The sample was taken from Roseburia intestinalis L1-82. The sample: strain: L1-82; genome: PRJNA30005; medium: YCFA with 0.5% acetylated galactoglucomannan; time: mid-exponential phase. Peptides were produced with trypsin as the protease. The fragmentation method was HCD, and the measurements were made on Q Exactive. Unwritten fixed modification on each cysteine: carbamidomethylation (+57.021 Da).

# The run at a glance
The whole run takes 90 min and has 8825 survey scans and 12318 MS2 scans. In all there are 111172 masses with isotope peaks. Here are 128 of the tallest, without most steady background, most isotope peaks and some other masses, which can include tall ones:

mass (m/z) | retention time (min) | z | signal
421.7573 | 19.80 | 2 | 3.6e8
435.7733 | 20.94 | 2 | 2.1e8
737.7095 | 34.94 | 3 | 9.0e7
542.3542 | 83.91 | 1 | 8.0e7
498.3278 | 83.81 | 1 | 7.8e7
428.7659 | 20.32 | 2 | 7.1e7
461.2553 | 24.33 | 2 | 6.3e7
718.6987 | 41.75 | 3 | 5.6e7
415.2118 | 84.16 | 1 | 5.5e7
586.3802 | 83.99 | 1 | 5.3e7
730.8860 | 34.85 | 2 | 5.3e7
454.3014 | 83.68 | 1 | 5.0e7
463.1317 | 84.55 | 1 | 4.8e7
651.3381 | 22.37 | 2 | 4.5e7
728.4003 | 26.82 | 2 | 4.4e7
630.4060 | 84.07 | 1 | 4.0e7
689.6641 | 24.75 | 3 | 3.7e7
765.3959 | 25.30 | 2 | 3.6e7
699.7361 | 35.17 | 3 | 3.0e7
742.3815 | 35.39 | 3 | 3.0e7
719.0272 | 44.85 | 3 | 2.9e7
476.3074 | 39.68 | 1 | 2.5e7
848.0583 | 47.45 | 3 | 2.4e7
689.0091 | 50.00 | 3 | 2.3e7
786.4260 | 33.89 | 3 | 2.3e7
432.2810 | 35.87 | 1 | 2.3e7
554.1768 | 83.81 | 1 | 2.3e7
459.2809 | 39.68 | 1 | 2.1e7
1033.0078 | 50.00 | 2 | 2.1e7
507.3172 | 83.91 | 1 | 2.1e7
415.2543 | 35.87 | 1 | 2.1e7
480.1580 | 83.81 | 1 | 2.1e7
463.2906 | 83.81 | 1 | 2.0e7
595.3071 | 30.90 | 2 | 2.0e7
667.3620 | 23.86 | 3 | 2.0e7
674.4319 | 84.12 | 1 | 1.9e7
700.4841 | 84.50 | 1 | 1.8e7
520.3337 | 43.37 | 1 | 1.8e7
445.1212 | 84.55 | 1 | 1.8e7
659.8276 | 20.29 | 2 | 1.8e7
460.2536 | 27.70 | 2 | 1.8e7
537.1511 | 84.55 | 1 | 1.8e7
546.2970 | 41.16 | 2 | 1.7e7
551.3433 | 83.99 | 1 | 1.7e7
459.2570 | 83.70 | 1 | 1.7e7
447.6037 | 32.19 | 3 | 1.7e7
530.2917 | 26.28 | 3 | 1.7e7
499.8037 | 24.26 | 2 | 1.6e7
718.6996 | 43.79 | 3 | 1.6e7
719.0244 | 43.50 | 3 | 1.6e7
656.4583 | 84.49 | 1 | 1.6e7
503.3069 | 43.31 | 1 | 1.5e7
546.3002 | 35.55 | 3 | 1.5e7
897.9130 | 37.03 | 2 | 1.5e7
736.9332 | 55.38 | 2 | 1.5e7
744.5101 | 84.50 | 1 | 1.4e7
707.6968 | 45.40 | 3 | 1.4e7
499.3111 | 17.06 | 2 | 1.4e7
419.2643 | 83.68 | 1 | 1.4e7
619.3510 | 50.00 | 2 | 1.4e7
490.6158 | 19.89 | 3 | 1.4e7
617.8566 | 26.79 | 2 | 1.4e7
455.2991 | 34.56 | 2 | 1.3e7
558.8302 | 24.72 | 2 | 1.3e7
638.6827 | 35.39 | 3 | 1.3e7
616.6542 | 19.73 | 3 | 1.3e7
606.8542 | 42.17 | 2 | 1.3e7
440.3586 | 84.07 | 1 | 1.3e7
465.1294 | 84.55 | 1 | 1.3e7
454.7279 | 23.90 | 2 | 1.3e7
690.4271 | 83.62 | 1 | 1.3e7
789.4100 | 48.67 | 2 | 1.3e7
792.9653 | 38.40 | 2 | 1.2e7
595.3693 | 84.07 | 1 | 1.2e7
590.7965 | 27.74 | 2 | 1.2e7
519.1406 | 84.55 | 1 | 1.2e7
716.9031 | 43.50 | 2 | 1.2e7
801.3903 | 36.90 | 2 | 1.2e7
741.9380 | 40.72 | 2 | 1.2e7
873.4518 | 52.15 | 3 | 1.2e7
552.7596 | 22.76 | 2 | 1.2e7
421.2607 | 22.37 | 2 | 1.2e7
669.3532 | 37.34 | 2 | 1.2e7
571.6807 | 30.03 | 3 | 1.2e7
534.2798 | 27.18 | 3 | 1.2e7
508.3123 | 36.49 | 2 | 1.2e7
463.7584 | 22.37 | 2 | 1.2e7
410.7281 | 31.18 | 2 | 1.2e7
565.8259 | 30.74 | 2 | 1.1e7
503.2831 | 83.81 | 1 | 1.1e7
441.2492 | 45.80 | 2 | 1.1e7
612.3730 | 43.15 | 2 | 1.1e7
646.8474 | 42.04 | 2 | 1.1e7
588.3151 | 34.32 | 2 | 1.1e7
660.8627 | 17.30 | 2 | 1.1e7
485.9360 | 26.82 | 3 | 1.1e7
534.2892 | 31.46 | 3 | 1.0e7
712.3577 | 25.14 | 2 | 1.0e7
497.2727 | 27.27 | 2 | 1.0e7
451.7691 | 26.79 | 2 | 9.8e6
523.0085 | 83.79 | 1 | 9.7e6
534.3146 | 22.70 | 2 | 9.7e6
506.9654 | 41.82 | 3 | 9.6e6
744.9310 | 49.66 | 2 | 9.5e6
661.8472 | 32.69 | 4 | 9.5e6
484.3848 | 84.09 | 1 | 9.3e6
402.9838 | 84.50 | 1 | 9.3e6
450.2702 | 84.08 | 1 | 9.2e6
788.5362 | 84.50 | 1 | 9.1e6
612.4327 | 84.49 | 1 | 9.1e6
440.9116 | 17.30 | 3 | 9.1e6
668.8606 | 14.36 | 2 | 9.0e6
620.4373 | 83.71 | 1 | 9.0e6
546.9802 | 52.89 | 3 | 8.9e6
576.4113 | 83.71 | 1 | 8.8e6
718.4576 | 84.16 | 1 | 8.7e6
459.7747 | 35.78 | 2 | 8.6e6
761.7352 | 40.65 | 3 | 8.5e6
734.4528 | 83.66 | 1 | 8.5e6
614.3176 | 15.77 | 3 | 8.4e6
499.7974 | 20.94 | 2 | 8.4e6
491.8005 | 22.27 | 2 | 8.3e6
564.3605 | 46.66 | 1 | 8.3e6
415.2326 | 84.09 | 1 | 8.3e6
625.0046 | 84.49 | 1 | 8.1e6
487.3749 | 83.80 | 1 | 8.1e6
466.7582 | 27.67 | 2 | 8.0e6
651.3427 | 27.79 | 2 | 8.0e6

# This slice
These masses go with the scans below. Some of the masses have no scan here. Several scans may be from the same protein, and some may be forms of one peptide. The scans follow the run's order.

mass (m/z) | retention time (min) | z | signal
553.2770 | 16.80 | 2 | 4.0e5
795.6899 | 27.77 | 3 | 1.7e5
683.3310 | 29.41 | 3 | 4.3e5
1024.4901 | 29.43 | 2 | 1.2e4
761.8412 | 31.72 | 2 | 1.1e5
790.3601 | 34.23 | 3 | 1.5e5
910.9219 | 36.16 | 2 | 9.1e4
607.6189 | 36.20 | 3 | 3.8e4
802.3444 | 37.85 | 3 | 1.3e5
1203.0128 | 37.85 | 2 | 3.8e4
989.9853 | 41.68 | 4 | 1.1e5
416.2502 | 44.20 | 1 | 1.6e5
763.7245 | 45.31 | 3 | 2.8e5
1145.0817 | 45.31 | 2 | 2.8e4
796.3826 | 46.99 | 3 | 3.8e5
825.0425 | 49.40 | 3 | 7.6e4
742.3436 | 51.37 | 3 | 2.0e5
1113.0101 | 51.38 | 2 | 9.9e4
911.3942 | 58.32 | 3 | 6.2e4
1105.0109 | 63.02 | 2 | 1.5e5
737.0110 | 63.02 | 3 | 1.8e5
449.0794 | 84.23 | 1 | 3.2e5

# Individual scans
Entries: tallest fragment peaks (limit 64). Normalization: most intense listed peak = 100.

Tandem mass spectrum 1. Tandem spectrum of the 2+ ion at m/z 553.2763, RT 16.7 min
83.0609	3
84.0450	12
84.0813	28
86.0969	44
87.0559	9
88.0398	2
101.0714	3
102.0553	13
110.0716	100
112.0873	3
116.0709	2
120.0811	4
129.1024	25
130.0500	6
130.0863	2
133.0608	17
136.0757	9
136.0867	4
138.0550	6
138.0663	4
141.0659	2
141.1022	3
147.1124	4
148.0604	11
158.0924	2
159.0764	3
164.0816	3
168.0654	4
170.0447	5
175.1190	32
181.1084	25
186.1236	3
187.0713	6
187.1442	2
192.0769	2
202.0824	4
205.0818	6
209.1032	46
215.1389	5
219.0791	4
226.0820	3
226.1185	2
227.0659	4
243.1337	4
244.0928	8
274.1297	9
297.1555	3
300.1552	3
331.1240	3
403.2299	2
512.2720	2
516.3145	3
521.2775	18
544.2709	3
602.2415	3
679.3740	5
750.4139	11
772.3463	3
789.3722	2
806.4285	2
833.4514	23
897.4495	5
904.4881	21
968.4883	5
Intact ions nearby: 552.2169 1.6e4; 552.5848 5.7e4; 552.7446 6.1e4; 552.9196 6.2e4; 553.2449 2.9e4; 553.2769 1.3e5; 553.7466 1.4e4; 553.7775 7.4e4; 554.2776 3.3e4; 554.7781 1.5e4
Proposed sequence: HAM[+15.9949]AYLLDR (0.99)
Protein: ABC transporter, substrate-binding protein, family 5 (RIL182_03276, C7G7D7)
Labelled peaks:
83.0609	3	none
84.0450	12	none
84.0813	28	none
86.0969	44	imm. L/I
87.0559	9	none
88.0398	2	imm. D
101.0714	3	none
102.0553	13	none
110.0716	100	imm. H
112.0873	3	imm. R-NH3
116.0709	2	none
120.0811	4	none
129.1024	25	none
130.0500	6	none
130.0863	2	none
133.0608	17	none
136.0757	9	imm. Y
136.0867	4	none
138.0550	6	none
138.0663	4	none
141.0659	2	none
141.1022	3	none
147.1124	4	none
148.0604	11	none
158.0924	2	y1-NH3
159.0764	3	none
164.0816	3	none
168.0654	4	none
170.0447	5	none
175.1190	32	y1
181.1084	25	a2
186.1236	3	none
187.0713	6	none
187.1442	2	none
192.0769	2	none
202.0824	4	none
205.0818	6	none
209.1032	46	b2
215.1389	5	none
219.0791	4	internal AM[+15.9949]
226.0820	3	none
226.1185	2	none
227.0659	4	none
243.1337	4	none
244.0928	8	none
274.1297	9	none
297.1555	3	none
300.1552	3	none
331.1240	3	none
403.2299	2	y3
512.2720	2	none
516.3145	3	y4
521.2775	18	precursor-CH4SO^2
544.2709	3	precursor-H2O^2
602.2415	3	none
679.3740	5	y5
750.4139	11	y6
772.3463	3	none
789.3722	2	none
806.4285	2	none
833.4514	23	y7-CH4SO
897.4495	5	y7
904.4881	21	y8-CH4SO
968.4883	5	y8

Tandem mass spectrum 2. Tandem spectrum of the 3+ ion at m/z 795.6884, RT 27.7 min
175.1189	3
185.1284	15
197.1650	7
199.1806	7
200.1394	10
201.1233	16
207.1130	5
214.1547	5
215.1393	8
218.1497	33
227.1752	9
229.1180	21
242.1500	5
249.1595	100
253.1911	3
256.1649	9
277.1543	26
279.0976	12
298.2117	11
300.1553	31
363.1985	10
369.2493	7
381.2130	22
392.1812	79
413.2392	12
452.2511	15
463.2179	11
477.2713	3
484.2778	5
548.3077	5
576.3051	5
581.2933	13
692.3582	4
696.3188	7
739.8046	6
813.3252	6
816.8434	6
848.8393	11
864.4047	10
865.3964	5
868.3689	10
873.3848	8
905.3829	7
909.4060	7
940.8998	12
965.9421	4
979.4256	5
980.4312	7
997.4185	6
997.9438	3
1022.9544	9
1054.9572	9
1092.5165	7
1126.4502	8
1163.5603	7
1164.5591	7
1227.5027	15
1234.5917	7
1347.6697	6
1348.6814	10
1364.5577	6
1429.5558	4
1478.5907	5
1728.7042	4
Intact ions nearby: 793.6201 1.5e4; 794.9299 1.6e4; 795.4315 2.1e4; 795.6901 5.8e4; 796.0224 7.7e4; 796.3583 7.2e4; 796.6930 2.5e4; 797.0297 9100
Proposed sequence: LYDLALAM[+15.9949]NHTEEGDDEAYAK (0.99)
Protein: ABC transporter, substrate-binding protein, family 5 (RIL182_03276, C7G7D7)
Labelled peaks:
175.1189	3	none
185.1284	15	internal LA
197.1650	7	none
199.1806	7	none
200.1394	10	y2-H2O
201.1233	16	y2-NH3
207.1130	5	none
214.1547	5	none
215.1393	8	none
218.1497	33	y2
227.1752	9	none
229.1180	21	internal DL
242.1500	5	none
249.1595	100	a2
253.1911	3	none
256.1649	9	internal ALA
277.1543	26	b2
279.0976	12	internal YD
298.2117	11	internal LAL
300.1553	31	internal DLA
363.1985	10	none
369.2493	7	internal LALA
381.2130	22	y3
392.1812	79	b3
413.2392	12	internal DLAL
452.2511	15	y4
463.2179	11	internal YDLA
477.2713	3	none
484.2778	5	none
548.3077	5	a5
576.3051	5	b5
581.2933	13	y5
692.3582	4	none
696.3188	7	y6
739.8046	6	y13^2
813.3252	6	y14^2
816.8434	6	y15-CH4SO^2
848.8393	11	y15^2
864.4047	10	none
865.3964	5	none
868.3689	10	y8
873.3848	8	y16-CH4SO^2
905.3829	7	y16^2
909.4060	7	none
940.8998	12	y17^2
965.9421	4	none
979.4256	5	none
980.4312	7	none
997.4185	6	y9
997.9438	3	none
1022.9544	9	y19-CH4SO^2
1054.9572	9	y19^2
1092.5165	7	none
1126.4502	8	y10
1163.5603	7	none
1164.5591	7	none
1227.5027	15	y11
1234.5917	7	none
1347.6697	6	none
1348.6814	10	none
1364.5577	6	y12
1429.5558	4	none
1478.5907	5	y13
1728.7042	4	none

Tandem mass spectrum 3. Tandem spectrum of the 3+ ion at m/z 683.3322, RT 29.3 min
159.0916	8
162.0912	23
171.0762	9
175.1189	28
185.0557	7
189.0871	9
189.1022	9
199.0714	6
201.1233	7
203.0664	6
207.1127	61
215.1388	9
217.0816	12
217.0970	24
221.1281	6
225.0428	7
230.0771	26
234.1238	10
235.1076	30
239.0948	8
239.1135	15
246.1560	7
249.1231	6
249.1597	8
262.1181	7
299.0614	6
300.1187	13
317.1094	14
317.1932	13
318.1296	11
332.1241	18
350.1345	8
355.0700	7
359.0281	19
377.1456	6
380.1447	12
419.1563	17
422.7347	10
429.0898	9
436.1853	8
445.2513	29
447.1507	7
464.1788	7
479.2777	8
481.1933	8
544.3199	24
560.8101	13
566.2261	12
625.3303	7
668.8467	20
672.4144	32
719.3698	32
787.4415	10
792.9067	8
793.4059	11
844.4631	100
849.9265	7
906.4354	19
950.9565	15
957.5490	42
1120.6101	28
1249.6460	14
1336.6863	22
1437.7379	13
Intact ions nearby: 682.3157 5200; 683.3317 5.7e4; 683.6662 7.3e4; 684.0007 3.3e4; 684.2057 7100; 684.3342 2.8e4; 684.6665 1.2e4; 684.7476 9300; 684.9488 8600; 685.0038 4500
Proposed sequence: FSDNFTSEYIGDKVQAAR (0.99)
Protein: ABC transporter, substrate-binding protein, family 5 (RIL182_03276, C7G7D7)
Labelled peaks:
159.0916	8	none
162.0912	23	none
171.0762	9	internal TS-H2O
175.1189	28	y1
185.0557	7	internal SD-H2O
189.0871	9	internal TS
189.1022	9	none
199.0714	6	internal SE-H2O
201.1233	7	none
203.0664	6	internal SD
207.1127	61	a2
215.1388	9	none
217.0816	12	internal SE
217.0970	24	b2-H2O
221.1281	6	internal FT-CO
225.0428	7	none
230.0771	26	internal DN
234.1238	10	internal NF-CO
235.1076	30	b2
239.0948	8	none
239.1135	15	none
246.1560	7	y2
249.1231	6	internal FT
249.1597	8	none
262.1181	7	internal NF
299.0614	6	none
300.1187	13	internal TSE-H2O
317.1094	14	internal SDN
317.1932	13	y3
318.1296	11	internal TSE
332.1241	18	b3-H2O
350.1345	8	b3
355.0700	7	none
359.0281	19	none
377.1456	6	internal DNF
380.1447	12	internal SEY
419.1563	17	none
422.7347	10	y8^2
429.0898	9	none
436.1853	8	a4
445.2513	29	y4
447.1507	7	b4-NH3
464.1788	7	b4
479.2777	8	y9^2
481.1933	8	internal TSEY
544.3199	24	y5
560.8101	13	y10^2
566.2261	12	none
625.3303	7	y11^2
668.8467	20	y12^2
672.4144	32	y6
719.3698	32	y13^2
787.4415	10	y7
792.9067	8	y14^2
793.4059	11	y14^2 iso1
844.4631	100	y8
849.9265	7	y15^2
906.4354	19	none
950.9565	15	y17^2
957.5490	42	y9
1120.6101	28	y10
1249.6460	14	y11
1336.6863	22	y12
1437.7379	13	y13

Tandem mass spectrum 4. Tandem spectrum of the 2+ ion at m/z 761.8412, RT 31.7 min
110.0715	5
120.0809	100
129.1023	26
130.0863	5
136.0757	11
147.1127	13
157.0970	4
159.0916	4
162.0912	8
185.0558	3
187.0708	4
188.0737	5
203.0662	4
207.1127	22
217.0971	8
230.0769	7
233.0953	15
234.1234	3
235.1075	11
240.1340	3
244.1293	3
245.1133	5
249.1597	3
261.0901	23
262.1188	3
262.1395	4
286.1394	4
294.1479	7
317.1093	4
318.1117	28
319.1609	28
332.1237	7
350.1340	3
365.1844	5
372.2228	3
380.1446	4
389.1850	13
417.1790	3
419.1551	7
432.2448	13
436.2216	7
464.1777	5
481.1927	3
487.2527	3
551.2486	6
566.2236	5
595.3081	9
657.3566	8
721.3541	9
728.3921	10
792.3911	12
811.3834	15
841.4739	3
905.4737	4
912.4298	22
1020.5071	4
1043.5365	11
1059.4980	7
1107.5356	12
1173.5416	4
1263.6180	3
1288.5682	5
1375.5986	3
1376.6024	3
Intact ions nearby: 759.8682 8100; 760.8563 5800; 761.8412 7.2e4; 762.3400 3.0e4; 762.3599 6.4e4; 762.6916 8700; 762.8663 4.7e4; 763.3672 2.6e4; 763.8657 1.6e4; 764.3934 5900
Compared with scan 3, the neutral mass is about 525.31 Da lighter. The peaks in common include scan 3's b2, b3 and b4. Moved by the same mass: that scan's y6 to 147.1127 (y1 here), y7 to 262.1395 (y2 here), y8 to 319.1609 (y3 here), y9 to 432.2448 (y4 here), y10 to 595.3081 (y5 here).
Proposed sequence: FSDNFTSEYIGDK (0.99)
Protein: ABC transporter, substrate-binding protein, family 5 (RIL182_03276, C7G7D7)
Labelled peaks:
110.0715	5	none
120.0809	100	imm. F
129.1023	26	y1-H2O
130.0863	5	y1-NH3
136.0757	11	imm. Y
147.1127	13	y1
157.0970	4	none
159.0916	4	none
162.0912	8	none
185.0558	3	internal SD-H2O
187.0708	4	none
188.0737	5	none
203.0662	4	internal SD
207.1127	22	a2
217.0971	8	b2-H2O
230.0769	7	internal DN
233.0953	15	none
234.1234	3	internal NF-CO
235.1075	11	b2
240.1340	3	none
244.1293	3	y2-H2O
245.1133	5	y2-NH3
249.1597	3	none
261.0901	23	none
262.1188	3	internal NF
262.1395	4	y2
286.1394	4	internal IGD
294.1479	7	none
317.1093	4	internal SDN
318.1117	28	none
319.1609	28	y3
332.1237	7	b3-H2O
350.1340	3	b3
365.1844	5	none
372.2228	3	none
380.1446	4	internal SEY
389.1850	13	none
417.1790	3	none
419.1551	7	none
432.2448	13	y4
436.2216	7	none
464.1777	5	b4
481.1927	3	internal TSEY
487.2527	3	none
551.2486	6	none
566.2236	5	none
595.3081	9	y5
657.3566	8	none
721.3541	9	none
728.3921	10	none
792.3911	12	none
811.3834	15	y7
841.4739	3	none
905.4737	4	none
912.4298	22	y8
1020.5071	4	none
1043.5365	11	none
1059.4980	7	y9
1107.5356	12	none
1173.5416	4	y10
1263.6180	3	none
1288.5682	5	y11
1375.5986	3	y12
1376.6024	3	y12 iso1
Probable co-eluting peptide: MEGVSDIAGIDAAM[+15.9949]K, 2+, precursor 762.36. Ions: 261.0901 b2; 294.1479 y2; 318.1117 b3; 365.1844 y3; 417.1790 b4; 436.2216 y4; 551.2486 y5; 721.3541 y7; 792.3911 y8; 905.4737 y9; 1020.5071 y10; 1107.5356 y11; 1263.6180 y13

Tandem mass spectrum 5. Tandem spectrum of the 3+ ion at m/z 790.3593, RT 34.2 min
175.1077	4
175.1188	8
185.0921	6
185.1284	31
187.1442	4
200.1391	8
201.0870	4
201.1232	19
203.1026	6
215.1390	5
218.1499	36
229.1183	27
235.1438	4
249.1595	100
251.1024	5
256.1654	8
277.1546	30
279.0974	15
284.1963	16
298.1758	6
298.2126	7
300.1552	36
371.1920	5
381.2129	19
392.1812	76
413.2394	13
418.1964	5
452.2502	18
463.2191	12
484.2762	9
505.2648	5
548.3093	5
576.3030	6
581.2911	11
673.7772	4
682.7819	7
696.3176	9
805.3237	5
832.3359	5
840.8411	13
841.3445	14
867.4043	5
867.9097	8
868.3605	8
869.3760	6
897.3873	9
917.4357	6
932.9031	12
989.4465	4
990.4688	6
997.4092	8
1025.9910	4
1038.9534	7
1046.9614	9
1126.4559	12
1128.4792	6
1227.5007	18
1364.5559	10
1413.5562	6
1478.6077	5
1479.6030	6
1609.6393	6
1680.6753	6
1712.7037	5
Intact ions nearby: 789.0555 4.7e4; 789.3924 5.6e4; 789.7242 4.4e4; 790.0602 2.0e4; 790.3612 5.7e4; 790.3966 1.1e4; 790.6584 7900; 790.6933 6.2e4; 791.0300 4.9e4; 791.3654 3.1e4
Compared with scan 2, the neutral mass is about 15.99 Da lighter. Recurring here: that scan's y5, y6, y8, y9, y10, y11, y12 and y13. Moved by the same mass, divided by the ion's charge: that scan's y14^2 to 805.3237, y15^2 to 840.8411, y16^2 to 897.3873, y17^2 to 932.9031, y19^2 to 1046.9614.
Proposed sequence: LYDLALAMNHTEEGDDEAYAK (0.99)
Protein: ABC transporter, substrate-binding protein, family 5 (RIL182_03276, C7G7D7)
Labelled peaks:
175.1077	4	none
175.1188	8	none
185.0921	6	none
185.1284	31	internal LA
187.1442	4	none
200.1391	8	y2-H2O
201.0870	4	internal EA
201.1232	19	y2-NH3
203.1026	6	none
215.1390	5	none
218.1499	36	y2
229.1183	27	internal DL
235.1438	4	none
249.1595	100	a2
251.1024	5	internal YD-CO
256.1654	8	internal ALA
277.1546	30	b2
279.0974	15	internal YD
284.1963	16	none
298.1758	6	none
298.2126	7	internal LAL
300.1552	36	internal DLA
371.1920	5	none
381.2129	19	y3
392.1812	76	b3
413.2394	13	internal DLAL
418.1964	5	none
452.2502	18	y4
463.2191	12	internal YDLA
484.2762	9	none
505.2648	5	b4
548.3093	5	a5
576.3030	6	b5
581.2911	11	y5
673.7772	4	y12-H2O^2
682.7819	7	y12^2
696.3176	9	y6
805.3237	5	y14^2
832.3359	5	y15-NH3^2
840.8411	13	y15^2
841.3445	14	y15^2 iso1
867.4043	5	none
867.9097	8	none
868.3605	8	y8
869.3760	6	none
897.3873	9	y16^2
917.4357	6	none
932.9031	12	y17^2
989.4465	4	y18^2
990.4688	6	none
997.4092	8	y9
1025.9910	4	none
1038.9534	7	none
1046.9614	9	y19^2
1126.4559	12	y10
1128.4792	6	y20^2
1227.5007	18	y11
1364.5559	10	y12
1413.5562	6	none
1478.6077	5	y13
1479.6030	6	y13 iso1
1609.6393	6	y14
1680.6753	6	y15
1712.7037	5	none

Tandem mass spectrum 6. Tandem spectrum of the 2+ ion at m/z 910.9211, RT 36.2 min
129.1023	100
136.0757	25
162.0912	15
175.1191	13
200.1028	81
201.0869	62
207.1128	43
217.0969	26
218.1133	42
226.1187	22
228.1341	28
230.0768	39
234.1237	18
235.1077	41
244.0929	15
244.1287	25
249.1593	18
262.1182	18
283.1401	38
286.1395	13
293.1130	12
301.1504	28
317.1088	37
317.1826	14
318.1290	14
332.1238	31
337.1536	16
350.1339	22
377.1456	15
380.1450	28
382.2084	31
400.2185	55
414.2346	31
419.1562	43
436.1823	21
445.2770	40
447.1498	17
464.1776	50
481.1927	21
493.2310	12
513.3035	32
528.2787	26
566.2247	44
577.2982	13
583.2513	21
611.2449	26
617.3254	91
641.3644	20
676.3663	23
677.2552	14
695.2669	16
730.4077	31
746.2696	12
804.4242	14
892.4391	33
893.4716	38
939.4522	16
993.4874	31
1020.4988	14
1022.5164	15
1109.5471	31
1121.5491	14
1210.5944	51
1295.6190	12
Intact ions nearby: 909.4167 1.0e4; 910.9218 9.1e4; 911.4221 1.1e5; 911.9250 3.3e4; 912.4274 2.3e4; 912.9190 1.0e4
Compared with scan 3, the neutral mass is about 227.15 Da lighter. The peaks in common include that scan's b2, b3 and b4. Shifted by that mass: that scan's y6 to 445.2770 (y4 here), y8 to 617.3254 (y6 here), y9 to 730.4077 (y7 here), y10 to 893.4716 (y8 here), y11 to 1022.5164 (y9 here).
Proposed sequence: FSDNFTSEYIGDKVQA (0.99)
Protein: ABC transporter, substrate-binding protein, family 5 (RIL182_03276, C7G7D7)
Labelled peaks:
129.1023	100	none
136.0757	25	imm. Y
162.0912	15	none
175.1191	13	none
200.1028	81	y2-H2O
201.0869	62	y2-NH3
207.1128	43	a2
217.0969	26	b2-H2O
218.1133	42	y2
226.1187	22	none
228.1341	28	none
230.0768	39	none
234.1237	18	none
235.1077	41	b2
244.0929	15	none
244.1287	25	none
249.1593	18	none
262.1182	18	none
283.1401	38	none
286.1395	13	internal IGD
293.1130	12	none
301.1504	28	internal GDK
317.1088	37	internal SDN
317.1826	14	y3
318.1290	14	internal TSE
332.1238	31	b3-H2O
337.1536	16	none
350.1339	22	b3
377.1456	15	internal DNF
380.1450	28	internal SEY
382.2084	31	none
400.2185	55	internal GDKV
414.2346	31	internal IGDK
419.1562	43	none
436.1823	21	a4
445.2770	40	y4
447.1498	17	b4-NH3
464.1776	50	b4
481.1927	21	internal TSEY
493.2310	12	internal SEYI
513.3035	32	none
528.2787	26	none
566.2247	44	none
577.2982	13	none
583.2513	21	a5
611.2449	26	b5
617.3254	91	y6
641.3644	20	none
676.3663	23	none
677.2552	14	none
695.2669	16	b6-NH3
730.4077	31	y7
746.2696	12	none
804.4242	14	none
892.4391	33	none
893.4716	38	y8
939.4522	16	none
993.4874	31	none
1020.4988	14	none
1022.5164	15	y9
1109.5471	31	y10
1121.5491	14	none
1210.5944	51	y11
1295.6190	12	none

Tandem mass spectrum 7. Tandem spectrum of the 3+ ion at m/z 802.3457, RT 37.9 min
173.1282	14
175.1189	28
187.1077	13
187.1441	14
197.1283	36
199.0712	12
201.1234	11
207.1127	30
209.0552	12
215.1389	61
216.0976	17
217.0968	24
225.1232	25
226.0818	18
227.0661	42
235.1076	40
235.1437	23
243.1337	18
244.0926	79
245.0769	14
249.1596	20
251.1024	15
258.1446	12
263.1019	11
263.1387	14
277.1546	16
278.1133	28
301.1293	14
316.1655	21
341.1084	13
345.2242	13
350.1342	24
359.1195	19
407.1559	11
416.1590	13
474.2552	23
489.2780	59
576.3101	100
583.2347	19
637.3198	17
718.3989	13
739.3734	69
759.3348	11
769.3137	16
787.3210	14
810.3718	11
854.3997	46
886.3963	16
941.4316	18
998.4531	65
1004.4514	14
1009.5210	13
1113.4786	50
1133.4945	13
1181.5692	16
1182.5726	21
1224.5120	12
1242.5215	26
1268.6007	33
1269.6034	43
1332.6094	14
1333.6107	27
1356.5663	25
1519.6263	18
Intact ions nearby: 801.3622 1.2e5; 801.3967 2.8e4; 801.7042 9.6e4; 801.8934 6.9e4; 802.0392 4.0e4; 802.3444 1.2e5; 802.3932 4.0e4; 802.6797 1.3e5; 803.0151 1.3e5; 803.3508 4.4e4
Proposed sequence: ELEDGGWVYNEDGSDYSGSGIR (0.99)
Protein: ABC transporter, substrate-binding protein, family 5 (RIL182_03276, C7G7D7)
Labelled peaks:
173.1282	14	none
175.1189	28	y1
187.1077	13	none
187.1441	14	none
197.1283	36	none
199.0712	12	none
201.1234	11	none
207.1127	30	none
209.0552	12	none
215.1389	61	a2
216.0976	17	none
217.0968	24	none
225.1232	25	b2-H2O
226.0818	18	none
227.0661	42	internal ED-H2O
235.1076	40	none
235.1437	23	internal VY-CO
243.1337	18	b2
244.0926	79	none
245.0769	14	internal ED
249.1596	20	none
251.1024	15	internal YS
258.1446	12	internal SGI
263.1019	11	none
263.1387	14	internal VY
277.1546	16	none
278.1133	28	internal YN
301.1293	14	internal GGW
316.1655	21	none
341.1084	13	internal NED-H2O
345.2242	13	y3
350.1342	24	none
359.1195	19	internal NED
407.1559	11	internal YNE
416.1590	13	internal DGGW
474.2552	23	none
489.2780	59	y5
576.3101	100	y6
583.2347	19	b6-H2O
637.3198	17	none
718.3989	13	none
739.3734	69	y7
759.3348	11	a7
769.3137	16	b7-H2O
787.3210	14	b7
810.3718	11	none
854.3997	46	y8
886.3963	16	b8
941.4316	18	y9
998.4531	65	y10
1004.4514	14	none
1009.5210	13	none
1113.4786	50	y11
1133.4945	13	none
1181.5692	16	none
1182.5726	21	none
1224.5120	12	y12-H2O
1242.5215	26	y12
1268.6007	33	none
1269.6034	43	none
1332.6094	14	none
1333.6107	27	none
1356.5663	25	y13
1519.6263	18	y14
Probable co-eluting peptide: DQSDFVYTITVEGHGDYPTEK, 3+, precursor 801.03. Ions: 244.0926 b2; 474.2552 y4; 637.3198 y5; 1269.6034 b11; 1332.6094 y12

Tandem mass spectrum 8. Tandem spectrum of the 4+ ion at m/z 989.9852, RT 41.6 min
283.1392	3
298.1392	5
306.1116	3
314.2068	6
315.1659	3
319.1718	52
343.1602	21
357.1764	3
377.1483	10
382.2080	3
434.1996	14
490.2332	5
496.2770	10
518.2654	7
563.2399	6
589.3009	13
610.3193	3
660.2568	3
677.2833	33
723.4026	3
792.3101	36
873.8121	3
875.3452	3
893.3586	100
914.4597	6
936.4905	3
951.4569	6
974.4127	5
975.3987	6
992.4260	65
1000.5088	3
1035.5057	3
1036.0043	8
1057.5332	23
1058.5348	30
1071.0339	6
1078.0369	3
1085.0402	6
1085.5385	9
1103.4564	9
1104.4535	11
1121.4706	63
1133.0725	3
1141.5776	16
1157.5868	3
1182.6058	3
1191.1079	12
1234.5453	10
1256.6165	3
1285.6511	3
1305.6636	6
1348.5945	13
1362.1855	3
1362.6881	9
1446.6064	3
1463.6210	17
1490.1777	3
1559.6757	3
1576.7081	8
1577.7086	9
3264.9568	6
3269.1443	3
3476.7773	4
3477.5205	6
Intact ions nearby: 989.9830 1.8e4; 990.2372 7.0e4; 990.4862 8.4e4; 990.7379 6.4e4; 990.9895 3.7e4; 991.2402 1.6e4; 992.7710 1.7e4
Proposed sequence: LVTGM[+15.9949]APIDKDQTGKWIENPAVLDNLEVTDNEDGSR (0.99)
Protein: ABC transporter, substrate-binding protein, family 5 (RIL182_03276, C7G7D7)
Labelled peaks:
283.1392	3	internal NPA
298.1392	5	none
306.1116	3	internal TGM[+15.9949]
314.2068	6	b3
315.1659	3	none
319.1718	52	y3
343.1602	21	internal LDN
357.1764	3	internal IEN
377.1483	10	internal TGM[+15.9949]A
382.2080	3	internal NPAV
434.1996	14	y4
490.2332	5	none
496.2770	10	internal PAVLD
518.2654	7	b5
563.2399	6	y5
589.3009	13	b6
610.3193	3	internal PAVLDN
660.2568	3	y6-NH3
677.2833	33	y6
723.4026	3	none
792.3101	36	y7
873.8121	3	none
875.3452	3	y8-H2O
893.3586	100	y8
914.4597	6	b9
936.4905	3	none
951.4569	6	none
974.4127	5	y9-H2O
975.3987	6	y9-NH3
992.4260	65	y9
1000.5088	3	b18^2
1035.5057	3	none
1036.0043	8	none
1057.5332	23	b19^2
1058.5348	30	none
1071.0339	6	none
1078.0369	3	none
1085.0402	6	none
1085.5385	9	none
1103.4564	9	y10-H2O
1104.4535	11	y10-H2O iso1
1121.4706	63	y10
1133.0725	3	b21-NH3^2
1141.5776	16	b21^2
1157.5868	3	b11
1182.6058	3	b22-NH3^2
1191.1079	12	b22^2
1234.5453	10	y11
1256.6165	3	none
1285.6511	3	b12
1305.6636	6	none
1348.5945	13	y12
1362.1855	3	b25^2
1362.6881	9	none
1446.6064	3	y13-NH3
1463.6210	17	y13
1490.1777	3	none
1559.6757	3	y14-NH3
1576.7081	8	y14
1577.7086	9	y14 iso1
3264.9568	6	none
3269.1443	3	none
3476.7773	4	none
3477.5205	6	none

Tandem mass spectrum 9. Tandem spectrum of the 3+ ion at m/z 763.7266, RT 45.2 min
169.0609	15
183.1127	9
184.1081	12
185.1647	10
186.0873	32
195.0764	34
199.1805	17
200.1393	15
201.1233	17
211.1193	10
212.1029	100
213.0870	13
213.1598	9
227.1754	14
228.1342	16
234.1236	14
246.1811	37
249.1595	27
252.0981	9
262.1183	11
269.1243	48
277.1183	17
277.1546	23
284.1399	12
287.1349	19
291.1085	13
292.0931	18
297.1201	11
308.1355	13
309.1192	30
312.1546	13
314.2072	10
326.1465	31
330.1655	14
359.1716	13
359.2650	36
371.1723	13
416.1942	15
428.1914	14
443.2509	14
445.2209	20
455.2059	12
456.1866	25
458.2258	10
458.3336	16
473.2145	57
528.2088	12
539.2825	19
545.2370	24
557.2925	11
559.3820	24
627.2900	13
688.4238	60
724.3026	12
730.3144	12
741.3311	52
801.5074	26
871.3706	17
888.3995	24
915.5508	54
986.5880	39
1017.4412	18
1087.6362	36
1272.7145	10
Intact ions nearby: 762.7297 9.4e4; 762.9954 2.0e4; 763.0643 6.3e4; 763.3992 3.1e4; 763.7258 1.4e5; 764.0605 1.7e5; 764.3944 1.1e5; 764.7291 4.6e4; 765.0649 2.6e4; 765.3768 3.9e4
Proposed sequence: NPNFPGNFEGQTANIETVIVK (0.99)
Protein: ABC transporter, substrate-binding protein, family 5 (RIL182_03276, C7G7D7)
Labelled peaks:
169.0609	15	none
183.1127	9	internal TV-H2O
184.1081	12	a2
185.1647	10	internal VI-CO
186.0873	32	internal GQ
195.0764	34	b2-NH3
199.1805	17	none
200.1393	15	internal NI-CO
201.1233	17	internal TV
211.1193	10	none
212.1029	100	b2
213.0870	13	none
213.1598	9	internal VI
227.1754	14	none
228.1342	16	internal NI
234.1236	14	internal NF-CO
246.1811	37	y2
249.1595	27	none
252.0981	9	none
262.1183	11	internal NF
269.1243	48	internal PGN
277.1183	17	internal FE
277.1546	23	none
284.1399	12	none
287.1349	19	internal GQT
291.1085	13	none
292.0931	18	none
297.1201	11	none
308.1355	13	b3-H2O
309.1192	30	b3-NH3
312.1546	13	internal ETV-H2O
314.2072	10	internal TVI
326.1465	31	b3
330.1655	14	internal ETV
359.1716	13	internal PNF
359.2650	36	y3
371.1723	13	none
416.1942	15	internal NFPG
428.1914	14	none
443.2509	14	internal IETV
445.2209	20	a4
455.2059	12	b4-H2O
456.1866	25	b4-NH3
458.2258	10	internal NIET
458.3336	16	y4
473.2145	57	b4
528.2088	12	none
539.2825	19	none
545.2370	24	internal PGNFE
557.2925	11	none
559.3820	24	y5
627.2900	13	b6
688.4238	60	y6
724.3026	12	b7-NH3
730.3144	12	none
741.3311	52	b7
801.5074	26	y7
871.3706	17	b8-NH3
888.3995	24	b8
915.5508	54	y8
986.5880	39	y9
1017.4412	18	b9
1087.6362	36	y10
1272.7145	10	y12

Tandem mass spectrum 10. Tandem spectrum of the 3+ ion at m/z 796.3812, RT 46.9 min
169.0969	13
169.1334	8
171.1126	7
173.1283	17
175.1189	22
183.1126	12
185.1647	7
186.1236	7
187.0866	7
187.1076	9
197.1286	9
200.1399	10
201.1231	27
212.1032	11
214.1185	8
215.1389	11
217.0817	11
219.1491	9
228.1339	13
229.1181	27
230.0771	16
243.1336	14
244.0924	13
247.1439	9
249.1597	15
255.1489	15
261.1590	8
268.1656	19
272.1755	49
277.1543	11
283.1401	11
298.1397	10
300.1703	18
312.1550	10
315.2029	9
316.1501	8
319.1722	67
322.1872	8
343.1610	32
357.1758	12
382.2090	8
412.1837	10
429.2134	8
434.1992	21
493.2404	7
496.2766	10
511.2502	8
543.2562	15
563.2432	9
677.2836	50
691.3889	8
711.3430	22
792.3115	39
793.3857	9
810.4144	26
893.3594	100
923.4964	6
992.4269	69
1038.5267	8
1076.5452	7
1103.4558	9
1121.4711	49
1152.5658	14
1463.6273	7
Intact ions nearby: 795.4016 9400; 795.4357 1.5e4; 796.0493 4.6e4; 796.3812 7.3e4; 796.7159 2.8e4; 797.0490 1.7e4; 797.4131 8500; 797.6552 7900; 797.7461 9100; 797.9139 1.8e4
Proposed sequence: WIENPAVLDNLEVTDNEDGSR at M+1 (0.99)
Protein: ABC transporter, substrate-binding protein, family 5 (RIL182_03276, C7G7D7)
Labelled peaks:
169.0969	13	internal PA
169.1334	8	none
171.1126	7	internal AV
173.1283	17	internal VT-CO
175.1189	22	y1
183.1126	12	internal VT-H2O
185.1647	7	none
186.1236	7	none
187.0866	7	none
187.1076	9	none
197.1286	9	none
200.1399	10	internal NL-CO
201.1231	27	internal VT
212.1032	11	internal NP
214.1185	8	none
215.1389	11	internal IE-CO
217.0817	11	internal TD
219.1491	9	none
228.1339	13	internal NL
229.1181	27	internal LD
230.0771	16	internal DN
243.1336	14	internal IE
244.0924	13	internal EN
247.1439	9	none
249.1597	15	none
255.1489	15	none
261.1590	8	none
268.1656	19	internal PAV
272.1755	49	a2
277.1543	11	none
283.1401	11	internal NPA
298.1397	10	internal VTD-H2O
300.1703	18	b2
312.1550	10	none
315.2029	9	none
316.1501	8	internal VTD
319.1722	67	y3
322.1872	8	none
343.1610	32	internal LDN
357.1758	12	internal IEN
382.2090	8	internal NPAV
412.1837	10	internal ENPA
429.2134	8	b3
434.1992	21	y4
493.2404	7	none
496.2766	10	internal PAVLD
511.2502	8	none
543.2562	15	b4
563.2432	9	y5
677.2836	50	y6
691.3889	8	none
711.3430	22	b6
792.3115	39	y7
793.3857	9	b7-NH3
810.4144	26	b7
893.3594	100	y8
923.4964	6	b8
992.4269	69	y9
1038.5267	8	b9
1076.5452	7	none
1103.4558	9	y10-H2O
1121.4711	49	y10
1152.5658	14	b10
1463.6273	7	y13

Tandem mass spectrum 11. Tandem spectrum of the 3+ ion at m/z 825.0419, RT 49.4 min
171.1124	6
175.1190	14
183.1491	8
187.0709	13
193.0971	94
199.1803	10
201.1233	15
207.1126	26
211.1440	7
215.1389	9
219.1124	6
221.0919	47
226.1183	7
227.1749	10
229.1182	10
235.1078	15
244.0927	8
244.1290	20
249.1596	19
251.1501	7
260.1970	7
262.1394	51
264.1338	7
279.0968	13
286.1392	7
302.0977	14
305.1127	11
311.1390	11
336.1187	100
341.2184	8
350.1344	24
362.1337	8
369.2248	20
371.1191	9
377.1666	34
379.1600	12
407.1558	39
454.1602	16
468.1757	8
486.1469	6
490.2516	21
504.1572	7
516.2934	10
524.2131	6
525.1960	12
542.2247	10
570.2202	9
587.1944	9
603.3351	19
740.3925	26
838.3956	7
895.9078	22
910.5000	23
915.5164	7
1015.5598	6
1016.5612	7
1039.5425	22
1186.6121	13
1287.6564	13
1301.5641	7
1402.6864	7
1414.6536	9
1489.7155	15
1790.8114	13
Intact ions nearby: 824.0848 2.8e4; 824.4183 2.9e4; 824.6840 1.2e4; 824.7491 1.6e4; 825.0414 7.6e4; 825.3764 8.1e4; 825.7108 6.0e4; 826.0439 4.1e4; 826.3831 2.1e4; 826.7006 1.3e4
Proposed sequence: GYDAYLN[+0.9840]GESDTFEGLHLIDDK (0.90)
Protein: ABC transporter, substrate-binding protein, family 5 (RIL182_03276, C7G7D7)
Labelled peaks:
171.1124	6	internal GL
175.1190	14	none
183.1491	8	none
187.0709	13	internal DA
193.0971	94	a2
199.1803	10	internal LI-CO
201.1233	15	internal LN[+0.9840]-CO
207.1126	26	internal AY-CO
211.1440	7	none
215.1389	9	none
219.1124	6	none
221.0919	47	b2
226.1183	7	none
227.1749	10	internal LI
229.1182	10	internal LN[+0.9840]
235.1078	15	internal AY
244.0927	8	none
244.1290	20	y2-H2O
249.1596	19	none
251.1501	7	internal LH
260.1970	7	none
262.1394	51	y2
264.1338	7	none
279.0968	13	internal YD
286.1392	7	internal LN[+0.9840]G
302.0977	14	internal N[+0.9840]GE
305.1127	11	none
311.1390	11	none
336.1187	100	b3
341.2184	8	none
350.1344	24	internal YDA
362.1337	8	none
369.2248	20	none
371.1191	9	none
377.1666	34	y3
379.1600	12	a4
407.1558	39	b4
454.1602	16	none
468.1757	8	none
486.1469	6	none
490.2516	21	y4
504.1572	7	none
516.2934	10	none
524.2131	6	none
525.1960	12	none
542.2247	10	a5
570.2202	9	b5
587.1944	9	none
603.3351	19	y5
740.3925	26	y6
838.3956	7	y15^2
895.9078	22	y16^2
910.5000	23	y8
915.5164	7	none
1015.5598	6	none
1016.5612	7	none
1039.5425	22	y9
1186.6121	13	y10
1287.6564	13	y11
1301.5641	7	none
1402.6864	7	y12
1414.6536	9	none
1489.7155	15	y13
1790.8114	13	y16

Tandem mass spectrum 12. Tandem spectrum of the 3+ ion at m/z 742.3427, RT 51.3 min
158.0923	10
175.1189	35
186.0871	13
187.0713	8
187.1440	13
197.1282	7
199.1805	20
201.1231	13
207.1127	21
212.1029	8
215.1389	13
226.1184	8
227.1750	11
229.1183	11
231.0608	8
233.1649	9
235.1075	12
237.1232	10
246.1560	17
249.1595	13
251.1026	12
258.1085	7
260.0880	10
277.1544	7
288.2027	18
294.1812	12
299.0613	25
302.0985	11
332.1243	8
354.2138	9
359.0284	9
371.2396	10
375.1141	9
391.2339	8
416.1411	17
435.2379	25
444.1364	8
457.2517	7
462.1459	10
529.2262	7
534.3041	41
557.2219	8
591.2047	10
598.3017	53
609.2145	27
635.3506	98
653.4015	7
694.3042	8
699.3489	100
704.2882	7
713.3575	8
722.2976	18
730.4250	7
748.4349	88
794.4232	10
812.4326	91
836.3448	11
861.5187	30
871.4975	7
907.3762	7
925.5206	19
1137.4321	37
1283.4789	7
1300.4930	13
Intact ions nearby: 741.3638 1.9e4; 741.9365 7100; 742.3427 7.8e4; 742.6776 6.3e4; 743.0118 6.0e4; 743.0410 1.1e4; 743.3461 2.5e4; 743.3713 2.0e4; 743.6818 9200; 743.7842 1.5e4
Proposed sequence: FSDGSDINADDYLLTYM[+15.9949]LR (0.99)
Protein: ABC transporter, substrate-binding protein, family 5 (RIL182_03276, C7G7D7)
Labelled peaks:
158.0923	10	y1-NH3
175.1189	35	y1
186.0871	13	internal NA
187.0713	8	internal AD
187.1440	13	internal LT-CO
197.1282	7	internal LT-H2O
199.1805	20	internal LL-CO
201.1231	13	internal DI-CO
207.1127	21	a2
212.1029	8	none
215.1389	13	internal LT
226.1184	8	none
227.1750	11	internal LL
229.1183	11	internal DI
231.0608	8	internal DD
233.1649	9	none
235.1075	12	b2
237.1232	10	none
246.1560	17	none
249.1595	13	internal YL-CO
251.1026	12	none
258.1085	7	none
260.0880	10	internal SDG
277.1544	7	internal YL
288.2027	18	y2
294.1812	12	none
299.0613	25	none
302.0985	11	internal ADD
332.1243	8	b3-H2O
354.2138	9	none
359.0284	9	none
371.2396	10	y3-CH4SO
375.1141	9	internal DGSD
391.2339	8	none
416.1411	17	internal NADD
435.2379	25	y3
444.1364	8	none
457.2517	7	none
462.1459	10	none
529.2262	7	none
534.3041	41	y4-CH4SO
557.2219	8	none
591.2047	10	b6-H2O
598.3017	53	y4
609.2145	27	b6
635.3506	98	y5-CH4SO
653.4015	7	none
694.3042	8	a7
699.3489	100	y5
704.2882	7	b7-H2O
713.3575	8	none
722.2976	18	b7
730.4250	7	none
748.4349	88	y6-CH4SO
794.4232	10	y6-H2O
812.4326	91	y6
836.3448	11	b8
861.5187	30	y7-CH4SO
871.4975	7	none
907.3762	7	b9
925.5206	19	y7
1137.4321	37	b11
1283.4789	7	b12-NH3
1300.4930	13	b12

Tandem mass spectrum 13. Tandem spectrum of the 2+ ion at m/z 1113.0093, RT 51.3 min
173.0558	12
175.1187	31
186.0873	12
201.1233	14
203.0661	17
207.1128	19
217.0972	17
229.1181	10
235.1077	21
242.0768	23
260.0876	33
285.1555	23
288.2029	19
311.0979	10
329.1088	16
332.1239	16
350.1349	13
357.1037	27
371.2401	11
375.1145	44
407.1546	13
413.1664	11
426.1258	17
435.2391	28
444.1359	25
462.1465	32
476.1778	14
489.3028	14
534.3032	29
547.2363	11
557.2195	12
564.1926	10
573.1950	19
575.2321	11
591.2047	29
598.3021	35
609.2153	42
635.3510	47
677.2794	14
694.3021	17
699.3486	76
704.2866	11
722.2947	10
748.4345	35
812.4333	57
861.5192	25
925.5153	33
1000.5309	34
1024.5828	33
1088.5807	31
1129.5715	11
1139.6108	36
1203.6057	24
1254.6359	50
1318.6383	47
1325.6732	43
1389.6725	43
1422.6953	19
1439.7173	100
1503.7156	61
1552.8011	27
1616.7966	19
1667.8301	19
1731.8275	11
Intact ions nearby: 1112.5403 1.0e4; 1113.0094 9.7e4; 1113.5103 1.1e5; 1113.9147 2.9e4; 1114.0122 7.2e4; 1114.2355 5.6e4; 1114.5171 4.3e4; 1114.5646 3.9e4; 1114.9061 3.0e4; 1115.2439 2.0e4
Same neutral mass as scan 12, at another charge and at about the same time. Shared peaks include that scan's b7, y1, y2, y3, y4, y5, y6 and y7.
Proposed sequence: FSDGSDINADDYLLTYM[+15.9949]LR (0.99)
Protein: ABC transporter, substrate-binding protein, family 5 (RIL182_03276, C7G7D7)
Labelled peaks:
173.0558	12	internal DG
175.1187	31	y1
186.0873	12	internal NA
201.1233	14	internal DI-CO
203.0661	17	internal SD
207.1128	19	a2
217.0972	17	b2-H2O
229.1181	10	internal DI
235.1077	21	b2
242.0768	23	internal SDG-H2O
260.0876	33	internal SDG
285.1555	23	none
288.2029	19	y2
311.0979	10	none
329.1088	16	none
332.1239	16	b3-H2O
350.1349	13	b3
357.1037	27	none
371.2401	11	y3-CH4SO
375.1145	44	internal DGSD
407.1546	13	b4
413.1664	11	none
426.1258	17	none
435.2391	28	y3
444.1359	25	none
462.1465	32	none
476.1778	14	b5-H2O
489.3028	14	none
534.3032	29	y4-CH4SO
547.2363	11	none
557.2195	12	none
564.1926	10	none
573.1950	19	none
575.2321	11	none
591.2047	29	b6-H2O
598.3021	35	y4
609.2153	42	b6
635.3510	47	y5-CH4SO
677.2794	14	none
694.3021	17	a7
699.3486	76	y5
704.2866	11	b7-H2O
722.2947	10	b7
748.4345	35	y6-CH4SO
812.4333	57	y6
861.5192	25	y7-CH4SO
925.5153	33	y7
1000.5309	34	none
1024.5828	33	y8-CH4SO
1088.5807	31	y8
1129.5715	11	none
1139.6108	36	y9-CH4SO
1203.6057	24	y9
1254.6359	50	y10-CH4SO
1318.6383	47	y10
1325.6732	43	y11-CH4SO
1389.6725	43	y11
1422.6953	19	none
1439.7173	100	y12-CH4SO
1503.7156	61	y12
1552.8011	27	y13-CH4SO
1616.7966	19	y13
1667.8301	19	y14-CH4SO
1731.8275	11	y14

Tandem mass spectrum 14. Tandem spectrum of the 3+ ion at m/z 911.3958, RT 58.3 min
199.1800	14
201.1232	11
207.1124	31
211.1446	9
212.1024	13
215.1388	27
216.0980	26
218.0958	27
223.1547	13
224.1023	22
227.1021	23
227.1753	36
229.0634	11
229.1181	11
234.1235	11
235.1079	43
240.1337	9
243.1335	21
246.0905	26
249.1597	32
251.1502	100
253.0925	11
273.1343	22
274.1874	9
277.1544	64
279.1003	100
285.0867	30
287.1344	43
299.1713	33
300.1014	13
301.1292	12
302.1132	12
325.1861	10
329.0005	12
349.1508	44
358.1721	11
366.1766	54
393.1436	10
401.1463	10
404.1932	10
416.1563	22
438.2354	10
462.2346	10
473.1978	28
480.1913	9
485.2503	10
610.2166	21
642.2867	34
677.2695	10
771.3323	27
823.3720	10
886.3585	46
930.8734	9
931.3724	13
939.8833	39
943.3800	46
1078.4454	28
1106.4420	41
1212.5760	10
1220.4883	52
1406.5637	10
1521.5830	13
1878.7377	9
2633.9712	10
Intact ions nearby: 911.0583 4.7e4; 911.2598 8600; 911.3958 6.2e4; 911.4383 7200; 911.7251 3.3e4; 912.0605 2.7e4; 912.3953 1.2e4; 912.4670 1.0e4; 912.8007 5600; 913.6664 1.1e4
Proposed sequence: LHDFEEDGYNWDATNAILYANME at M+1 (0.98)
Protein: ABC transporter, substrate-binding protein, family 5 (RIL182_03276, C7G7D7)
Labelled peaks:
199.1800	14	internal IL-CO
201.1232	11	none
207.1124	31	internal YA-CO
211.1446	9	none
212.1024	13	none
215.1388	27	none
216.0980	26	internal TN
218.0958	27	internal NM-CO
223.1547	13	a2
224.1023	22	none
227.1021	23	none
227.1753	36	internal IL
229.0634	11	none
229.1181	11	none
234.1235	11	none
235.1079	43	internal YA
240.1337	9	none
243.1335	21	none
246.0905	26	internal NM
249.1597	32	internal LY-CO
251.1502	100	b2
253.0925	11	internal HD
273.1343	22	internal NW-CO
274.1874	9	none
277.1544	64	internal LY
279.1003	100	y2
285.0867	30	none
287.1344	43	internal ATN
299.1713	33	internal NAI
300.1014	13	none
301.1292	12	internal NW
302.1132	12	internal WD
325.1861	10	none
329.0005	12	none
349.1508	44	internal YAN
358.1721	11	internal ATNA
366.1766	54	b3
393.1436	10	y3
401.1463	10	none
404.1932	10	none
416.1563	22	internal NWD
438.2354	10	none
462.2346	10	internal LYAN
473.1978	28	none
480.1913	9	internal YANM
485.2503	10	none
610.2166	21	y5-NH3
642.2867	34	b5
677.2695	10	none
771.3323	27	b6
823.3720	10	none
886.3585	46	b7
930.8734	9	b16-H2O^2
931.3724	13	b16-NH3^2
939.8833	39	b16^2
943.3800	46	b8
1078.4454	28	a9
1106.4420	41	b9
1212.5760	10	none
1220.4883	52	b10
1406.5637	10	b11
1521.5830	13	b12
1878.7377	9	b16
2633.9712	10	none

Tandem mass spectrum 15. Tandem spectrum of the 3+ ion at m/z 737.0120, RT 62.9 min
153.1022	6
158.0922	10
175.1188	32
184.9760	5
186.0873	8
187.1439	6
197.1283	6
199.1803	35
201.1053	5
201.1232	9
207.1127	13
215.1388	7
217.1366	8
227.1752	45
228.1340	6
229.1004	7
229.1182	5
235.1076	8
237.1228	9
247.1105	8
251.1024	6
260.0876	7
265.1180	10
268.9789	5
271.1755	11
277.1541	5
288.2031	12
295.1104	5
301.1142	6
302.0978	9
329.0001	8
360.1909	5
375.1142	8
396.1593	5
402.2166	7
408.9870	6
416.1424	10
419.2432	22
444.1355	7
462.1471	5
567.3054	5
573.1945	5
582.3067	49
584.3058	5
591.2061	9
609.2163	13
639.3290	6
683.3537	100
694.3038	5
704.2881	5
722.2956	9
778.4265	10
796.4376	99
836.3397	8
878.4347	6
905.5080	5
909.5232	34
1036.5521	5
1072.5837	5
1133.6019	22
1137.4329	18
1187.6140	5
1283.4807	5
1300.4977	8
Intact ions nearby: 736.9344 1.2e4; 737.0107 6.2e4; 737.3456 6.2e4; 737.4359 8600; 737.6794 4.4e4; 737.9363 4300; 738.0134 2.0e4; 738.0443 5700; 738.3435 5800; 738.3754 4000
Relative to scan 13, the neutral mass is about 15.99 Da lighter. The peaks in common include scan 13's b2, b6, b7, y1 and y2. Shifted by that mass: that scan's y3 to 419.2432, y4 to 582.3067, y5 to 683.3537, y6 to 796.4376, y7 to 909.5232.
Proposed sequence: FSDGSDINADDYLLTYMLR (0.99)
Protein: ABC transporter, substrate-binding protein, family 5 (RIL182_03276, C7G7D7)
Labelled peaks:
153.1022	6	none
158.0922	10	y1-NH3
175.1188	32	y1
184.9760	5	none
186.0873	8	internal NA
187.1439	6	internal LT-CO
197.1283	6	internal LT-H2O
199.1803	35	internal LL-CO
201.1053	5	none
201.1232	9	internal DI-CO
207.1127	13	a2
215.1388	7	internal LT
217.1366	8	none
227.1752	45	internal LL
228.1340	6	internal IN
229.1004	7	none
229.1182	5	internal DI
235.1076	8	b2
237.1228	9	internal TY-CO
247.1105	8	none
251.1024	6	none
260.0876	7	internal SDG
265.1180	10	internal TY
268.9789	5	none
271.1755	11	y2-NH3
277.1541	5	internal YL
288.2031	12	y2
295.1104	5	internal YM
301.1142	6	internal NAD
302.0978	9	internal ADD
329.0001	8	none
360.1909	5	none
375.1142	8	internal DGSD
396.1593	5	internal TYM
402.2166	7	y3-NH3
408.9870	6	none
416.1424	10	internal NADD
419.2432	22	y3
444.1355	7	none
462.1471	5	none
567.3054	5	none
573.1945	5	none
582.3067	49	y4
584.3058	5	none
591.2061	9	b6-H2O
609.2163	13	b6
639.3290	6	none
683.3537	100	y5
694.3038	5	a7
704.2881	5	b7-H2O
722.2956	9	b7
778.4265	10	y6-H2O
796.4376	99	y6
836.3397	8	b8
878.4347	6	none
905.5080	5	none
909.5232	34	y7
1036.5521	5	none
1072.5837	5	y8
1133.6019	22	none
1137.4329	18	b11
1187.6140	5	y9
1283.4807	5	b12-NH3
1300.4977	8	b12

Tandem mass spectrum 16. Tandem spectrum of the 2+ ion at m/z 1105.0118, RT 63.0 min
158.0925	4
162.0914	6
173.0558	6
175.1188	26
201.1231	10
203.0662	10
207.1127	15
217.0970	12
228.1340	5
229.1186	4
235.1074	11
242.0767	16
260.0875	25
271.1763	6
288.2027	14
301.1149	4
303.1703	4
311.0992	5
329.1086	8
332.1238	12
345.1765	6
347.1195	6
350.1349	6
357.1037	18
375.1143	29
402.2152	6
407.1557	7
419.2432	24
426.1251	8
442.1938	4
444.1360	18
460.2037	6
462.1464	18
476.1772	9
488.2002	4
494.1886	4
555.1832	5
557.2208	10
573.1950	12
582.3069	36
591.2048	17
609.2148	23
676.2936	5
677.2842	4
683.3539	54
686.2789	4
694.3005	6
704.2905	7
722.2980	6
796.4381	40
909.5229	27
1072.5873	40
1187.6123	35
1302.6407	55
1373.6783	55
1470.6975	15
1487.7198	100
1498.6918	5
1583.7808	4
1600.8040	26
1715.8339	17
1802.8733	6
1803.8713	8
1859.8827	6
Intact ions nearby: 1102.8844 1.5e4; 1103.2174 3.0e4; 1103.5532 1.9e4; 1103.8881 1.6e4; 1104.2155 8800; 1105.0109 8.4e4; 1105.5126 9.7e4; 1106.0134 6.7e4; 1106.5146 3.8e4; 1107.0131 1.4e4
The same neutral mass as scan 15, at another charge and at about the same time. Recurring here: that scan's y2, y3, y4, y5, y6, y7, y8 and y9.
Proposed sequence: FSDGSDINADDYLLTYMLR (0.99)
Protein: ABC transporter, substrate-binding protein, family 5 (RIL182_03276, C7G7D7)
Labelled peaks:
158.0925	4	y1-NH3
162.0914	6	none
173.0558	6	internal DG
175.1188	26	y1
201.1231	10	internal DI-CO
203.0662	10	internal SD
207.1127	15	a2
217.0970	12	b2-H2O
228.1340	5	internal IN
229.1186	4	internal DI
235.1074	11	b2
242.0767	16	internal SDG-H2O
260.0875	25	internal SDG
271.1763	6	y2-NH3
288.2027	14	y2
301.1149	4	internal NAD
303.1703	4	none
311.0992	5	none
329.1086	8	none
332.1238	12	b3-H2O
345.1765	6	none
347.1195	6	internal SDGS
350.1349	6	b3
357.1037	18	none
375.1143	29	internal DGSD
402.2152	6	y3-NH3
407.1557	7	b4
419.2432	24	y3
426.1251	8	none
442.1938	4	none
444.1360	18	none
460.2037	6	none
462.1464	18	none
476.1772	9	b5-H2O
488.2002	4	none
494.1886	4	b5
555.1832	5	none
557.2208	10	none
573.1950	12	none
582.3069	36	y4
591.2048	17	b6-H2O
609.2148	23	b6
676.2936	5	none
677.2842	4	none
683.3539	54	y5
686.2789	4	none
694.3005	6	a7
704.2905	7	b7-H2O
722.2980	6	b7
796.4381	40	y6
909.5229	27	y7
1072.5873	40	y8
1187.6123	35	y9
1302.6407	55	y10
1373.6783	55	y11
1470.6975	15	y12-NH3
1487.7198	100	y12
1498.6918	5	none
1583.7808	4	y13-NH3
1600.8040	26	y13
1715.8339	17	y14
1802.8733	6	y15
1803.8713	8	y15 iso1
1859.8827	6	y16

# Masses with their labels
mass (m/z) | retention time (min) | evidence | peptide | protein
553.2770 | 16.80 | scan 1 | HAM[+15.9949]AYLLDR | ABC transporter, substrate-binding protein, family 5 (C7G7D7)
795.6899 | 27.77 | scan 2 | LYDLALAM[+15.9949]NHTEEGDDEAYAK | ABC transporter, substrate-binding protein, family 5 (C7G7D7)
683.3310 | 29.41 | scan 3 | FSDNFTSEYIGDKVQAAR | ABC transporter, substrate-binding protein, family 5 (C7G7D7)
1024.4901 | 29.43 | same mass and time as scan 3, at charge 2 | FSDNFTSEYIGDKVQAAR | ABC transporter, substrate-binding protein, family 5 (C7G7D7)
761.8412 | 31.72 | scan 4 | FSDNFTSEYIGDK | ABC transporter, substrate-binding protein, family 5 (C7G7D7)
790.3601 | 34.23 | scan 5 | LYDLALAMNHTEEGDDEAYAK | ABC transporter, substrate-binding protein, family 5 (C7G7D7)
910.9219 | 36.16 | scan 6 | FSDNFTSEYIGDKVQA | ABC transporter, substrate-binding protein, family 5 (C7G7D7)
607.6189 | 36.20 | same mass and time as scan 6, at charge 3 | FSDNFTSEYIGDKVQA | ABC transporter, substrate-binding protein, family 5 (C7G7D7)
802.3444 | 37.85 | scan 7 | ELEDGGWVYNEDGSDYSGSGIR | ABC transporter, substrate-binding protein, family 5 (C7G7D7)
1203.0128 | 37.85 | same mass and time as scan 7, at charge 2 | ELEDGGWVYNEDGSDYSGSGIR | ABC transporter, substrate-binding protein, family 5 (C7G7D7)
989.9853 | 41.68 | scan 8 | LVTGM[+15.9949]APIDKDQTGKWIENPAVLDNLEVTDNEDGSR | ABC transporter, substrate-binding protein, family 5 (C7G7D7)
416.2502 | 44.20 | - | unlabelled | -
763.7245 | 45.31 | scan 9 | NPNFPGNFEGQTANIETVIVK | ABC transporter, substrate-binding protein, family 5 (C7G7D7)
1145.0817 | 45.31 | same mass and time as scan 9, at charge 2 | NPNFPGNFEGQTANIETVIVK | ABC transporter, substrate-binding protein, family 5 (C7G7D7)
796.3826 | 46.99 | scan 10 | WIENPAVLDNLEVTDNEDGSR at M+1 | ABC transporter, substrate-binding protein, family 5 (C7G7D7)
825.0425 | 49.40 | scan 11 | GYDAYLN[+0.9840]GESDTFEGLHLIDDK | ABC transporter, substrate-binding protein, family 5 (C7G7D7)
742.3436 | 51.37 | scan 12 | FSDGSDINADDYLLTYM[+15.9949]LR | ABC transporter, substrate-binding protein, family 5 (C7G7D7)
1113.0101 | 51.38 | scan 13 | FSDGSDINADDYLLTYM[+15.9949]LR | ABC transporter, substrate-binding protein, family 5 (C7G7D7)
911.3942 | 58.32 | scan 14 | LHDFEEDGYNWDATNAILYANME at M+1 | ABC transporter, substrate-binding protein, family 5 (C7G7D7)
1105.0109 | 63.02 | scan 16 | FSDGSDINADDYLLTYMLR | ABC transporter, substrate-binding protein, family 5 (C7G7D7)
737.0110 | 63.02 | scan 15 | FSDGSDINADDYLLTYMLR | ABC transporter, substrate-binding protein, family 5 (C7G7D7)
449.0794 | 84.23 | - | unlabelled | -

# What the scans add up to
- Scans 1, 2, 3, 4, 5, 6, 7, 8, 9, 10, 11, 12, 13, 14, 15 and 16: 12 peptides of ABC transporter, substrate-binding protein, family 5 (RIL182_03276, C7G7D7). These scans cover residues 93-128, 140-158, 181-202, 248-265, 292-312, 381-389, 438-459, 565-585 and 616-638 of its 638 residues.